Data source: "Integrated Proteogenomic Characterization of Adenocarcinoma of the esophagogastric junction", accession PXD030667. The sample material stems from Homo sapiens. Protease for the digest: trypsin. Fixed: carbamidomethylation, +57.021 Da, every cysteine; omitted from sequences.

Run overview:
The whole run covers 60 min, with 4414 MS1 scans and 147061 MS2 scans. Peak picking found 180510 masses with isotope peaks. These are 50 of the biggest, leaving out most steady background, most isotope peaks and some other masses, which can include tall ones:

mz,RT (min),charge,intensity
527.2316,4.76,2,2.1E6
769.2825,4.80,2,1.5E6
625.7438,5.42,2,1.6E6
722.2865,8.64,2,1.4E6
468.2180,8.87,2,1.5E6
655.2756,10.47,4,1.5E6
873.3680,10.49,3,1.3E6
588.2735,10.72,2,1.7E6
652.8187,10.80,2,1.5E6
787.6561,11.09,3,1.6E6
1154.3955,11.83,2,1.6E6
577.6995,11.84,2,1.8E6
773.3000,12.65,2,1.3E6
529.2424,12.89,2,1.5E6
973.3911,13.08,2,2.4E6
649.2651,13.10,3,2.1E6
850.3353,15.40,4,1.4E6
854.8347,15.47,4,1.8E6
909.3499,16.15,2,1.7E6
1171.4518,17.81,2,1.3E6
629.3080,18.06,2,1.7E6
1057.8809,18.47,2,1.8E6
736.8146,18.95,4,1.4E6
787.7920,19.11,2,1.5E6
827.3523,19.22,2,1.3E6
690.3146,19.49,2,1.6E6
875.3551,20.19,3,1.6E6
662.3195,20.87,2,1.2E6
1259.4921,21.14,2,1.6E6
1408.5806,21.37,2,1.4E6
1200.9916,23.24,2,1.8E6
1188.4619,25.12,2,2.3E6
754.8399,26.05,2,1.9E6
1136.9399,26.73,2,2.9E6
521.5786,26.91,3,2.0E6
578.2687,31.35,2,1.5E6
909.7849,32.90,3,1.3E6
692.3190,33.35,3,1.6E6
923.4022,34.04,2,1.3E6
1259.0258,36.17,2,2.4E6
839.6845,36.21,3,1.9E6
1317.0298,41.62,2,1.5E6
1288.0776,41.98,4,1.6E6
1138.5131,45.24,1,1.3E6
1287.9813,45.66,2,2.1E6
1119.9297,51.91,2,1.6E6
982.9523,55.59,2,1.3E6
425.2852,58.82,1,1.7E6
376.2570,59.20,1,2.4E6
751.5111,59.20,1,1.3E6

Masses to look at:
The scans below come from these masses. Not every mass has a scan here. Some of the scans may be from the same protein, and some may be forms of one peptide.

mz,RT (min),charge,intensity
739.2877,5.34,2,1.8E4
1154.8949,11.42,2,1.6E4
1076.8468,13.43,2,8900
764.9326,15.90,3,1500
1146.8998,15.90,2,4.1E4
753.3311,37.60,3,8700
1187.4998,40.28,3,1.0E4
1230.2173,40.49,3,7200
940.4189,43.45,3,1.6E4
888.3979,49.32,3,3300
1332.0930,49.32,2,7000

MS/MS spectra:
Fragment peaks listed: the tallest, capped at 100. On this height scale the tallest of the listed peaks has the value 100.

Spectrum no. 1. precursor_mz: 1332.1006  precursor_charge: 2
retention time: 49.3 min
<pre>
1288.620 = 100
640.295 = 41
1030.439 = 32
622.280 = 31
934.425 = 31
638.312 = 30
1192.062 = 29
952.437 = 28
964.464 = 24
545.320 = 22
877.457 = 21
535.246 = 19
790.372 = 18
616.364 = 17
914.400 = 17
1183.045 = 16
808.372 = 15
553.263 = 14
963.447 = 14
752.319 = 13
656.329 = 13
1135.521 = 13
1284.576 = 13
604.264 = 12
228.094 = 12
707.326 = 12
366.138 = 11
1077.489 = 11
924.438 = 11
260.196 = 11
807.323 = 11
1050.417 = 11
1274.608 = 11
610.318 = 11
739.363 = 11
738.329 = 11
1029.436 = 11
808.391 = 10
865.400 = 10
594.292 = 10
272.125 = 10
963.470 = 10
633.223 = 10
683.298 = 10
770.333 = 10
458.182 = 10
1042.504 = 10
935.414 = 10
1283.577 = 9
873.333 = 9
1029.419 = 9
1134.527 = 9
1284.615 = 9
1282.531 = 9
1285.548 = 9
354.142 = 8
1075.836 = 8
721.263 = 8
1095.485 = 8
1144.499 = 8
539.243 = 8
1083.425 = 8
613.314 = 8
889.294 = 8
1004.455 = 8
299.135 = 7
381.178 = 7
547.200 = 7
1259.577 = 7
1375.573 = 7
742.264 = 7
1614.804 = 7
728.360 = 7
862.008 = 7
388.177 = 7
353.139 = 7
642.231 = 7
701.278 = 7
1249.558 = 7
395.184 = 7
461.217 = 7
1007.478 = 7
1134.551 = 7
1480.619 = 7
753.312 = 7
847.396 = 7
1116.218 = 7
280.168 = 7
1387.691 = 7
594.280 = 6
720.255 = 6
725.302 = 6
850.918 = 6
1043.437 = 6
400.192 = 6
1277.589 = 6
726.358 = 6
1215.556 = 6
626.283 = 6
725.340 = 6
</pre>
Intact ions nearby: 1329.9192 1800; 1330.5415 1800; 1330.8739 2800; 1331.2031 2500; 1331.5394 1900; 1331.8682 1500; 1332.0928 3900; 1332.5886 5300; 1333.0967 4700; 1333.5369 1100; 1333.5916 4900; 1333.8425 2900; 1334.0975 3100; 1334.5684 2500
Peak assignments: 260.196 is y2 | 280.168 is b3-98 | 539.243 is int. PAGSPE | 545.320 is y5 | 553.263 is b6-98 | 616.364 is y6 | 633.223 is b6-18 | 640.295 is b7-98 | 720.255 is b7-18 | 808.391 is b9-98 | 850.918 is y17^2 | 865.400 is b10-98 | 877.457 is y9 | 952.437 is b11-98 | 963.470 is y20^2 | 1042.504 is y22^2 | 1050.417 is b11 | 1077.489 is y23-17^2 | 1134.527 is y24-18^2 | 1134.551 is y11 | 1183.045 is y25-18^2 | 1192.062 is y25^2 | 1277.589 is b14-98 | 1288.620 is y13 | 1375.573 is b14 | 1387.691 is y14
Possible peptides: {"S(+79.97)LPDSASPAGSPEVPGPCSSSAGLDLK": 0.85, "SLPDS(+79.97)ASPAGSPEVPGPCSSSAGLDLK": 0.10, "SLPDSAS(+79.97)PAGSPEVPGPCSSSAGLDLK": 0.05}
These differ only in where the modification sits.

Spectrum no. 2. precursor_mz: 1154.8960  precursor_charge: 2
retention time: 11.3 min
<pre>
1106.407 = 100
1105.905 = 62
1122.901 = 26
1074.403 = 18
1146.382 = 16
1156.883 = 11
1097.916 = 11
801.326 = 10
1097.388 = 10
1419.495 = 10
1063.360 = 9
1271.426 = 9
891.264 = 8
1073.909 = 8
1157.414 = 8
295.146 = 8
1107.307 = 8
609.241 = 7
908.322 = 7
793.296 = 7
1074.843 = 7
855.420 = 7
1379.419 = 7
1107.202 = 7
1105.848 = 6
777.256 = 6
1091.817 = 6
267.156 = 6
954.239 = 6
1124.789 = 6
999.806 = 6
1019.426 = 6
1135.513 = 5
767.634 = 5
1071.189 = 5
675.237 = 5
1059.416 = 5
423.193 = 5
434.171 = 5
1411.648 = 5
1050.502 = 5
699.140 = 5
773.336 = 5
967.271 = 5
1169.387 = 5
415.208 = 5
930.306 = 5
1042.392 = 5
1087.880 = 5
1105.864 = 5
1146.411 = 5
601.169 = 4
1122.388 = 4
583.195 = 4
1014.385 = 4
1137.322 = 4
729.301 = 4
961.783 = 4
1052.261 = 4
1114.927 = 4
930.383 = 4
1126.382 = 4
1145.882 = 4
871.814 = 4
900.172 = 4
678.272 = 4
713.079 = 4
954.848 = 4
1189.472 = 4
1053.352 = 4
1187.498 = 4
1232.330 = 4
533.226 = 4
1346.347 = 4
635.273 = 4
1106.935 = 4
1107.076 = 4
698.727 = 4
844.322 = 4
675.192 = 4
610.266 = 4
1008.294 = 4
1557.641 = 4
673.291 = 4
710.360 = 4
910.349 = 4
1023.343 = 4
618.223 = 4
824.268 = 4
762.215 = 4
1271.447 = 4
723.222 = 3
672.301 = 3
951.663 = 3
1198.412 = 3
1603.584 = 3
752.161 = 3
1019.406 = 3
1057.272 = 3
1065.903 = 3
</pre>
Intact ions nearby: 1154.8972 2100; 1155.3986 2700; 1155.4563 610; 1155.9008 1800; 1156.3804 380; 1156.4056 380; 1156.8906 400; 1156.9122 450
Peak assignments: 267.156 is b3-18 | 423.193 is y3 | 672.301 is b6 | 678.272 is y6-98 | 793.296 is y7-98 | 801.326 is b7 | 891.264 is y7 | 908.322 is y8-98 | 930.383 is b8 | 999.806 is b17-17^2 | 1023.343 is y9-98 | 1042.392 is b9-17 | 1059.416 is b9 | 1105.905 is p-98^2 | 1106.407 is p-98^2 isotope | 1122.901 is p-64^2 | 1145.882 is p-18^2 | 1146.382 is p-17^2 | 1379.419 is y11
Possible peptides: {"RGAEEEEEEEDDDS(+79.97)GEEM(+15.99)K": 0.99}

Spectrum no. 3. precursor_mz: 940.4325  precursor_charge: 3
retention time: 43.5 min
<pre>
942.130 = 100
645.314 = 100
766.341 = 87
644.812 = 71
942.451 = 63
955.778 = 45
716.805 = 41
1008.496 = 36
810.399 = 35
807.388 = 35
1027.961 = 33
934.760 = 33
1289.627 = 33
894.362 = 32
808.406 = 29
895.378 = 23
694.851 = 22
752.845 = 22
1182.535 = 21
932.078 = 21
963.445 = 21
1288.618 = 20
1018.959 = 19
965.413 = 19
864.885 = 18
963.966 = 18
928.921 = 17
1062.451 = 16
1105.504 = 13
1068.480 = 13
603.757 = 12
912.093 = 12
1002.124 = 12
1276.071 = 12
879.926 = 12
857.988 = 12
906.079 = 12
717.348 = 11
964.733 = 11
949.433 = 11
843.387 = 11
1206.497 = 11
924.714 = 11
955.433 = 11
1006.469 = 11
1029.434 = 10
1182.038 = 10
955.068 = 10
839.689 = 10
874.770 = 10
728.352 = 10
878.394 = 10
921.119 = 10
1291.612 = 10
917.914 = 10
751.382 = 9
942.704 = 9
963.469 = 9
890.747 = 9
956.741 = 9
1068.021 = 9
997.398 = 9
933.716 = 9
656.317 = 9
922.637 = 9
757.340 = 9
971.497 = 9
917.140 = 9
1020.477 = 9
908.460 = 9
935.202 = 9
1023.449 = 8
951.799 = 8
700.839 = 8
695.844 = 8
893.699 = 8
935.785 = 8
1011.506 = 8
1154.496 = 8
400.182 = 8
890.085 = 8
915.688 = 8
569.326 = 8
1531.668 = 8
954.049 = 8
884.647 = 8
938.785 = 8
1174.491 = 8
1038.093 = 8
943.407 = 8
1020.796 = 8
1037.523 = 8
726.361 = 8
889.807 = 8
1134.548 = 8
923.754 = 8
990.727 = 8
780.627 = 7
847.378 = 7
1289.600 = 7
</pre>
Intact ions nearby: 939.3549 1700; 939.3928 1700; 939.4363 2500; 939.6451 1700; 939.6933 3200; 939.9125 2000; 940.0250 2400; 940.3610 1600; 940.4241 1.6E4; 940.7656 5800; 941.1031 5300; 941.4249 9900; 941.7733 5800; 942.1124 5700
Peak assignments: 603.757 is b12^2 | 644.812 is y13^2 | 645.314 is y13^2 isotope | 716.805 is b14^2 | 717.348 is b15-98^2 | 757.340 is b15-18^2 | 766.341 is b15^2 | 807.388 is y16^2 | 843.387 is b17^2 | 894.362 is b8 | 934.760 is p-17^3 | 963.469 is y20^2 | 963.966 is y20^2 isotope | 1020.477 is y10-17 | 1062.451 is b10 | 1134.548 is y11 | 1174.491 is y24-18^2 | 1206.497 is b12 | 1288.618 is y13 | 1531.668 is b15
Possible peptides: {"RSLPDSAS(+79.97)PAGSPEVPGPCSSSAGLDLK": 0.45, "RSLPDS(+79.97)ASPAGSPEVPGPCSSSAGLDLK": 0.10, "RS(+79.97)LPDSASPAGSPEVPGPCSSSAGLDLK": 0.05}
These differ only in where the modification sits.

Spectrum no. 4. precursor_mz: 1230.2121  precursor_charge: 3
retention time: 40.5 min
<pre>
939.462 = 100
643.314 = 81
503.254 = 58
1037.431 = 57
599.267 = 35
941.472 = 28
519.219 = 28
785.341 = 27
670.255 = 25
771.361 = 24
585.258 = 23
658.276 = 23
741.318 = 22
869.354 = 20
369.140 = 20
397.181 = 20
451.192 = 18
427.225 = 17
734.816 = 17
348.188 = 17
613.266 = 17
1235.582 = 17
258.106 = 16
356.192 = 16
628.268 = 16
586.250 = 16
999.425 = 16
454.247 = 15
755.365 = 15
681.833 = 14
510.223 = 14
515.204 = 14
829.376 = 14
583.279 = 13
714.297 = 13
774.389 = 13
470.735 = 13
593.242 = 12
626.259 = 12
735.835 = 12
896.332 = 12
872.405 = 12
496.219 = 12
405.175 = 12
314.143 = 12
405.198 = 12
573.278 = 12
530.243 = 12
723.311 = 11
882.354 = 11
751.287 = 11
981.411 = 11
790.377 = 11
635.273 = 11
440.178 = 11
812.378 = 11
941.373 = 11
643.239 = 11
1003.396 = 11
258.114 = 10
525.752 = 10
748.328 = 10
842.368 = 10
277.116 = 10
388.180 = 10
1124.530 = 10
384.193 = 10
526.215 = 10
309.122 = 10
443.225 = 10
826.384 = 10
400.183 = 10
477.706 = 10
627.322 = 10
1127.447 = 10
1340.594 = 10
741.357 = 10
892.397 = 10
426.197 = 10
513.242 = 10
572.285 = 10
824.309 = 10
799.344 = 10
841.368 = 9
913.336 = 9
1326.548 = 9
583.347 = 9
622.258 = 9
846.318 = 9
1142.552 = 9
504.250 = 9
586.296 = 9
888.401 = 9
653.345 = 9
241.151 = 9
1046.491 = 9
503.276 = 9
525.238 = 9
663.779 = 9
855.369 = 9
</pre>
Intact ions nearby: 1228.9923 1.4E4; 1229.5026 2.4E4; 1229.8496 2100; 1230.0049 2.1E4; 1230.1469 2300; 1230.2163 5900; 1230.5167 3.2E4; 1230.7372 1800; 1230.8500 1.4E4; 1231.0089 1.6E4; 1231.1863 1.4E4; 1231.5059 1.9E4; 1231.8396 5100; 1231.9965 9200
Peak assignments: 314.143 is int. QQG | 388.180 is int. ASTQ | 400.183 is int. EQAA | 503.254 is y5 | 510.223 is y10-18^2 | 515.204 is int. QEQE | 519.219 is y10^2 | 572.285 is y6-98 | 613.266 is b5 | 643.314 is y7-98 | 670.255 is y6 | 723.311 is b6-18 | 741.318 is b6 | 771.361 is y8-98 | 790.377 is y16-98^2 | 869.354 is y8 | 939.462 is y10-98 | 981.411 is b8-17 | 1037.431 is y10 | 1124.530 is y12-98 | 1127.447 is b9 | 1326.548 is b11
Possible peptides: {"ASQYYQEQEQAAAAAAAASTQAQQGQPAQAS(+79.97)PSSGR": 0.90}

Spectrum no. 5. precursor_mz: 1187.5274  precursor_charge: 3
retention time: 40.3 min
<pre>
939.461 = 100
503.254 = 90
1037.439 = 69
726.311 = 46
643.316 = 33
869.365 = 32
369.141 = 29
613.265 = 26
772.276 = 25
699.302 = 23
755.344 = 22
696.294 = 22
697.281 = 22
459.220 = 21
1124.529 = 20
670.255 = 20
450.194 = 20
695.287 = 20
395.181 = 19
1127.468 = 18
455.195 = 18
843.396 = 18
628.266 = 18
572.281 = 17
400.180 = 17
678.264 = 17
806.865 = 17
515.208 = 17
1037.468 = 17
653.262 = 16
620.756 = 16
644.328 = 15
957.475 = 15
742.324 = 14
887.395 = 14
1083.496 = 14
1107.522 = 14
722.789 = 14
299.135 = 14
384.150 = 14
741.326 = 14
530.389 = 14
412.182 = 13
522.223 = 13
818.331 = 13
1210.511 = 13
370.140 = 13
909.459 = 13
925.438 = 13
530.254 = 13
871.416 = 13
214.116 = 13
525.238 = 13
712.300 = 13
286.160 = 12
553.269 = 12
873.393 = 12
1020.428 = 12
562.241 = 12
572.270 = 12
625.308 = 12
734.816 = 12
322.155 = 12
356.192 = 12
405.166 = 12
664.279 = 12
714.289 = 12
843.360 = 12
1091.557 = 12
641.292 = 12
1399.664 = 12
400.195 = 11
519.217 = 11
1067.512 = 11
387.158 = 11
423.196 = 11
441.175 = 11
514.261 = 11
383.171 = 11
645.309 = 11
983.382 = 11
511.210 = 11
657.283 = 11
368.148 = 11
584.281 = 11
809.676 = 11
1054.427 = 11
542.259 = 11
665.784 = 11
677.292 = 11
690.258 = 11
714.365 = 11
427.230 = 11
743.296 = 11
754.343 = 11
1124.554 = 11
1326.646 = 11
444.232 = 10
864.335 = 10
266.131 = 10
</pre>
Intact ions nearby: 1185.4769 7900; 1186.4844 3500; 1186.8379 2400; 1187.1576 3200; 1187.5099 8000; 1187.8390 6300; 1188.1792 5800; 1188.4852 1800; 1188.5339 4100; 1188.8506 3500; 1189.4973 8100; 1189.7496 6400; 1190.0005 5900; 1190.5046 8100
Peak assignments: 214.116 is int. AAA | 400.180 is int. EQAA | 450.194 is b4 | 455.195 is int. QYY | 503.254 is y5 | 515.208 is int. QEQE | 519.217 is y10^2 | 572.281 is y6-98 | 613.265 is b5 | 643.316 is y7-98 | 670.255 is y6 | 741.326 is b6 | 869.365 is y8 | 939.461 is y10-98 | 1020.428 is y10-17 | 1037.439 is y10 | 1067.512 is y11-98 | 1124.554 is y12-98 | 1127.468 is b9
Possible peptides: {"ASQYYQEQEQAAAAAAAASTQAQGQPAQAS(+79.97)PSSGR": 0.90}

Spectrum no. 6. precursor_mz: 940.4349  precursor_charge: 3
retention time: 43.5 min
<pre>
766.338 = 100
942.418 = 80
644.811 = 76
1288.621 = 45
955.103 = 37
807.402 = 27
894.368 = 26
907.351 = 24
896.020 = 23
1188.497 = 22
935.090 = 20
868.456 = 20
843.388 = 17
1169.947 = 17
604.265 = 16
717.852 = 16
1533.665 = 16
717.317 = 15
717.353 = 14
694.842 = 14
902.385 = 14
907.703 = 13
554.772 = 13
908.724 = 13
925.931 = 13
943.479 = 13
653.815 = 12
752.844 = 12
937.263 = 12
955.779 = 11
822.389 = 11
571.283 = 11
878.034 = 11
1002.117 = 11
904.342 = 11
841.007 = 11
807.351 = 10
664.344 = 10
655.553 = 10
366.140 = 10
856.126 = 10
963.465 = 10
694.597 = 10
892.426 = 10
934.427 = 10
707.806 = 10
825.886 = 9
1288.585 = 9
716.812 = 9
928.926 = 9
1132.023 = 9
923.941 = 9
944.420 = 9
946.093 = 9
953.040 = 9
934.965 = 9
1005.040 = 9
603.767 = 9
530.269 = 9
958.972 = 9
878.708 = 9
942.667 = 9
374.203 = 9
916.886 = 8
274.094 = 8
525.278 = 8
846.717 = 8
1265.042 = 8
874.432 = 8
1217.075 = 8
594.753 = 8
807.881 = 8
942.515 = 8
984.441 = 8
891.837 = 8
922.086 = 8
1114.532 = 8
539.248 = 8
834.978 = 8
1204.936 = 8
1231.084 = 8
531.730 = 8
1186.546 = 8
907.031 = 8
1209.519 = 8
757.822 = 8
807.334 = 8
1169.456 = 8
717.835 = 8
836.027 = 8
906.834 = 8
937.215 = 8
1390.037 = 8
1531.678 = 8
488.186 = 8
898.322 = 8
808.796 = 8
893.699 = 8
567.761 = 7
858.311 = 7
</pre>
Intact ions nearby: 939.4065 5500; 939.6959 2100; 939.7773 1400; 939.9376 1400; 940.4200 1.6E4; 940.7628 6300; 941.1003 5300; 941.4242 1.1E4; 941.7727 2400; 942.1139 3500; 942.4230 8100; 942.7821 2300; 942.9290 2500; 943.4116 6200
Peak assignments: 531.730 is b10^2 | 539.248 is int. PAGSPE | 554.772 is b12-98^2 | 594.753 is b12-18^2 | 603.767 is b12^2 | 644.811 is y13^2 | 707.806 is b14-18^2 | 716.812 is b14^2 | 717.317 is b14^2 isotope | 717.353 is b15-98^2 | 717.852 is b15-98^2 isotope | 757.822 is b15-17^2 | 766.338 is b15^2 | 807.402 is y16^2 | 843.388 is b17^2 | 894.368 is b8 | 934.427 is p-18^3 | 963.465 is y20^2 | 1188.497 is b12-18 | 1288.585 is y26^2 | 1288.621 is y13 | 1531.678 is b15
Possible peptides: {"RSLPDSAS(+79.97)PAGSPEVPGPCSSSAGLDLK": 0.35, "RSLPDS(+79.97)ASPAGSPEVPGPCSSSAGLDLK": 0.30, "RS(+79.97)LPDSASPAGSPEVPGPCSSSAGLDLK": 0.20}
These differ only in where the modification sits.

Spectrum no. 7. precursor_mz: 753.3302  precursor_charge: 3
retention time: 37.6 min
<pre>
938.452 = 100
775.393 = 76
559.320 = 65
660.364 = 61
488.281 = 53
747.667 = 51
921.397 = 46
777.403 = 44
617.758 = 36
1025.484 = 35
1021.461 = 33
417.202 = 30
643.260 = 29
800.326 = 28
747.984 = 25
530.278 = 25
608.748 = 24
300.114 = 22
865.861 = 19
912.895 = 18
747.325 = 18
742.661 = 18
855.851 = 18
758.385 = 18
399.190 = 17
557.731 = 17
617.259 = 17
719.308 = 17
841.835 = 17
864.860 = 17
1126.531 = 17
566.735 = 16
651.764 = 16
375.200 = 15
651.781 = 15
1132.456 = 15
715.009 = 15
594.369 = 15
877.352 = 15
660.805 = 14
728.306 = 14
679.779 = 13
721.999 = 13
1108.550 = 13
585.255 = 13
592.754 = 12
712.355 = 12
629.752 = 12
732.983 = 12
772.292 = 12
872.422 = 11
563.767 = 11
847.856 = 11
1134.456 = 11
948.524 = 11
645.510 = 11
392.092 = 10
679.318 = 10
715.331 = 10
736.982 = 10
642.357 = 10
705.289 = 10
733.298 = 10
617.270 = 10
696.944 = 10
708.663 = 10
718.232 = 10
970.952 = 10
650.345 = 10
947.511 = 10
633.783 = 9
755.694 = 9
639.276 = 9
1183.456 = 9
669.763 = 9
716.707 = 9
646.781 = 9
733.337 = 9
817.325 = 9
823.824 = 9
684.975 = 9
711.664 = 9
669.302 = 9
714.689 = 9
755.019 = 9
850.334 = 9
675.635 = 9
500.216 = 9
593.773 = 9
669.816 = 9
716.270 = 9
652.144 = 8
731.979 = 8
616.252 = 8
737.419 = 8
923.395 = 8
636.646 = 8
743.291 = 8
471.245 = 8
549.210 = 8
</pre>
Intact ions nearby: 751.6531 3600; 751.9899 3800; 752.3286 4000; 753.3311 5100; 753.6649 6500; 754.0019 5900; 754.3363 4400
Peak assignments: 300.114 is b3-18 | 375.200 is y3 | 392.092 is int. SHS(+79.97) | 399.190 is b4-18 | 417.202 is b4 | 471.245 is y4-17 | 488.281 is y4 | 530.278 is b5 | 557.731 is b10-18^2 | 559.320 is y5 | 563.767 is y10^2 | 566.735 is b10^2 | 608.748 is b11-17^2 | 617.259 is b11^2 | 642.357 is y6-18 | 651.764 is b12-18^2 | 660.364 is y6 | 660.805 is y12-17^2 | 733.298 is b13-18^2 | 747.325 is p-18^3 | 747.667 is p-17^3 | 775.393 is y7 | 841.835 is b15-17^2 | 850.334 is b15^2 | 855.851 is y15-18^2 | 864.860 is y15^2 | 872.422 is y16-98^2 | 877.352 is b16-17^2 | 912.895 is y16-17^2 | 921.397 is y16^2 | 938.452 is y8 | 970.952 is y17^2 | 1021.461 is y18^2 | 1025.484 is y9 | 1126.531 is y10 | 1132.456 is b10
Possible peptides: {"DTTVISHS(+79.97)PNTSYDTALEAR": 0.95}

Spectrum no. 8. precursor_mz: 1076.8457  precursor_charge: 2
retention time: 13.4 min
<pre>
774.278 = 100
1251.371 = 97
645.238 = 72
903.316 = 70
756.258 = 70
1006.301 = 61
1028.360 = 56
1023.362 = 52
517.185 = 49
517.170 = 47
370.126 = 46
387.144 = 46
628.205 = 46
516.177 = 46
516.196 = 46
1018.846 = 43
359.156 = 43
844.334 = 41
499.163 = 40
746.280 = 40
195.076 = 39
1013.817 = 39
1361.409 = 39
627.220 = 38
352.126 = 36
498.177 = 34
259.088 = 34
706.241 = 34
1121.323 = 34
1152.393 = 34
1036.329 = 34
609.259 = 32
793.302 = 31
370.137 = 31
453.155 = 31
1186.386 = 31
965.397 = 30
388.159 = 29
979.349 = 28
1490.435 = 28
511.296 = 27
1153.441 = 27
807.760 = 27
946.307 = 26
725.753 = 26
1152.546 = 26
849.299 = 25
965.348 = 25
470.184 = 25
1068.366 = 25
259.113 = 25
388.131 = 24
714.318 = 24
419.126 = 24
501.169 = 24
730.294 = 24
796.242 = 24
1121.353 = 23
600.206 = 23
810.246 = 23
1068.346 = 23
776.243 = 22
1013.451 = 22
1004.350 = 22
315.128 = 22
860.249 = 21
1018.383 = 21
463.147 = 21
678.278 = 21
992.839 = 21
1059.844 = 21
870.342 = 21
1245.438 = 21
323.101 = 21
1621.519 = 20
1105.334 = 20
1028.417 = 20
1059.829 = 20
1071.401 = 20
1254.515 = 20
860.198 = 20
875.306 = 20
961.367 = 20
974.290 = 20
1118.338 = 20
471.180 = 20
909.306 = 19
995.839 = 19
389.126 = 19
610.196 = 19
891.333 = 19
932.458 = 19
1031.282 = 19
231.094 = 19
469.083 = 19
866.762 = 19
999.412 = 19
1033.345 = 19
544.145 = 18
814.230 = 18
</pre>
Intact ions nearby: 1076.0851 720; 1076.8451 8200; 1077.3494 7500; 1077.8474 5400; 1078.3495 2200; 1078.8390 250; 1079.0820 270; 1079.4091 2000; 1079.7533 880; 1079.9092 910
Relative to scan 2, the neutral mass is about 156.10 Da lighter. Shifted by that mass: that scan's b6 to 516.196 (b5 here), b7 to 645.238 (b6 here), b8 to 774.278 (b7 here), b9 to 903.316 (b8 here).
Peak assignments: 359.156 is a4 | 387.144 is b4 | 388.131 is int. EEE | 463.147 is int. GEEM(+15.99) | 498.177 is b5-18 | 516.196 is b5 | 609.259 is y5 | 627.220 is b6-18 | 645.238 is b6 | 678.278 is y6-98 | 746.280 is a7 | 756.258 is b7-18 | 774.278 is b7 | 776.243 is y6 | 793.302 is y7-98 | 810.246 is y13-18^2 | 903.316 is b8 | 1006.301 is y8 | 1023.362 is y9-98 | 1068.346 is p-17^2 | 1121.323 is y9 | 1152.393 is y10-98 | 1361.409 is y11-18 | 1490.435 is y12-18
Possible peptides: {"GAEEEEEEEDDDS(+79.97)GEEM(+15.99)K": 0.99}

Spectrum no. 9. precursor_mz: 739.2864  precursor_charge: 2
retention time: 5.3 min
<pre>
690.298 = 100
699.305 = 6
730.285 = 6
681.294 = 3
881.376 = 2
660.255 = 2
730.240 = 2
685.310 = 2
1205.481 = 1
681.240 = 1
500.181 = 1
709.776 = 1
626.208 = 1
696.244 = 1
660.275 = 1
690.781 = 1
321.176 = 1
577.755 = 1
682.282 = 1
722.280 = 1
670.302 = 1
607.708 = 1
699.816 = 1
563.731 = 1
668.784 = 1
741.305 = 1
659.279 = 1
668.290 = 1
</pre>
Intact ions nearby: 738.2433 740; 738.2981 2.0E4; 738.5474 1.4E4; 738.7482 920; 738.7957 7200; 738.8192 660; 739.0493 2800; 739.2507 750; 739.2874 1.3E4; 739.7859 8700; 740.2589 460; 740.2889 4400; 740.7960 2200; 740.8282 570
Peak assignments: 660.255 is y10^2 | 690.298 is p-98^2 | 730.285 is p-18^2 | 881.376 is y7 | 1205.481 is b11-98
Possible peptides: {"TGS(+79.97)RDCSTQTER": 0.75, "TGSRDCS(+79.97)TQTER": 0.05}
These differ only in where the modification sits.

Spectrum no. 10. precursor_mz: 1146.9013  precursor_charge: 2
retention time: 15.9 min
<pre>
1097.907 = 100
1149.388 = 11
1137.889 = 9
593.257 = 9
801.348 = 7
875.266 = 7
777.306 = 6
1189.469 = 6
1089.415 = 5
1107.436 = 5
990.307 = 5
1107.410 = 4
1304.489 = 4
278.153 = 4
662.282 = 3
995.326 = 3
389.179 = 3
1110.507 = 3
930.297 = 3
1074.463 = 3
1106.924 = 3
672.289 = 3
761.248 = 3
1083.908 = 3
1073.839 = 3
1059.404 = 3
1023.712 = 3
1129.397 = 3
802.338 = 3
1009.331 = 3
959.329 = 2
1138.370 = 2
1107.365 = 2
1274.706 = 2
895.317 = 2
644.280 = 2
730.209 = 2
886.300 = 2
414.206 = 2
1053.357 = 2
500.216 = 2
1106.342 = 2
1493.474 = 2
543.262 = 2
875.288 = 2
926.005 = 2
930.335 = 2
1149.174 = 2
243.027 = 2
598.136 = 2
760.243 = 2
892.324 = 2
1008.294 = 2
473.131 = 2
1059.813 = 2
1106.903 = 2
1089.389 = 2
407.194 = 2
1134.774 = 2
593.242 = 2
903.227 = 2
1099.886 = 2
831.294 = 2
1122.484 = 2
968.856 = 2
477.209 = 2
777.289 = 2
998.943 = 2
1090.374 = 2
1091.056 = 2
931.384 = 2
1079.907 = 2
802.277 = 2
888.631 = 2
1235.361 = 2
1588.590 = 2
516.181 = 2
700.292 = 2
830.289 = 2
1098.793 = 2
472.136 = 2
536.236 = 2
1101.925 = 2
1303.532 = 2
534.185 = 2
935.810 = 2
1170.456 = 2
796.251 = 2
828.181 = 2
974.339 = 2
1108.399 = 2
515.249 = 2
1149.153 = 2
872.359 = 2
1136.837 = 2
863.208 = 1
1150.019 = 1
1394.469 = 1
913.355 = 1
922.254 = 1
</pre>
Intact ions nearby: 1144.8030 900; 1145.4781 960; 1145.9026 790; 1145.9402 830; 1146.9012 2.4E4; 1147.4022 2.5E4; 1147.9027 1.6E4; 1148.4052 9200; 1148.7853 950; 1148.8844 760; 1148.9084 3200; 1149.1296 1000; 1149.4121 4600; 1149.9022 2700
Compared with scan 2, the neutral mass is about 15.99 Da lighter. Recurring here: that scan's b6 and b9. Shifted by that mass: that scan's y3 to 407.194, y7 to 875.288.
Peak assignments: 278.153 is y2 | 389.179 is y3-18 | 407.194 is y3 | 414.206 is b4 | 536.236 is y4 | 543.262 is b5 | 593.257 is y5 | 662.282 is y6-98 | 672.289 is b6 | 760.243 is y6 | 777.306 is y7-98 | 801.348 is b7 | 830.289 is b15-98^2 | 875.288 is y7 | 892.324 is y8-98 | 913.355 is b8-17 | 959.329 is b17-98^2 | 990.307 is y8 | 1059.404 is b9 | 1073.839 is b18^2 | 1097.907 is p-98^2 | 1137.889 is p-18^2 | 1138.370 is p-17^2 | 1170.456 is b10-18 | 1394.469 is y12-98
Possible peptides: {"RGAEEEEEEEDDDS(+79.97)GEEMK": 0.99}

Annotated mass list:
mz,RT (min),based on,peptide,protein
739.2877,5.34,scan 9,TGS(+79.97)RDCSTQTER (uncertain),"AMOT, if the peptide is right"
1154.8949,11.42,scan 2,RGAEEEEEEEDDDS(+79.97)GEEM(+15.99)K,DMTN
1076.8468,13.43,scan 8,GAEEEEEEEDDDS(+79.97)GEEM(+15.99)K,DMTN
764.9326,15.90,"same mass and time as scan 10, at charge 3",RGAEEEEEEEDDDS(+79.97)GEEMK,DMTN
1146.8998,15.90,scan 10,RGAEEEEEEEDDDS(+79.97)GEEMK,DMTN
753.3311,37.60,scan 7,DTTVISHS(+79.97)PNTSYDTALEAR,AMOT
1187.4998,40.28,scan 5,ASQYYQEQEQAAAAAAAASTQAQGQPAQAS(+79.97)PSSGR,a variant or close relative of MINDY2
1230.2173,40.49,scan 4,ASQYYQEQEQAAAAAAAASTQAQQGQPAQAS(+79.97)PSSGR,MINDY2
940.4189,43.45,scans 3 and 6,RSLPDSAS(+79.97)PAGSPEVPGPCSSSAGLDLK (only a guess),"MINDY2, if the peptide is right"
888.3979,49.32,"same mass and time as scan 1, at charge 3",S(+79.97)LPDSASPAGSPEVPGPCSSSAGLDLK (site uncertain),MINDY2
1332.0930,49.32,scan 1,S(+79.97)LPDSASPAGSPEVPGPCSSSAGLDLK (site uncertain),MINDY2

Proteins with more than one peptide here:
- Scans 1, 4, 5 and 6: 4 peptides of Ubiquitin carboxyl-terminal hydrolase MINDY-2 (MINDY2, Q8NBR6) or of its close relatives. Scan 3 may belong here too.
- Scans 2, 8 and 10: 2 peptides of Dematin (DMTN, Q08495). These scans cover residues 213-231 of its 405 residues.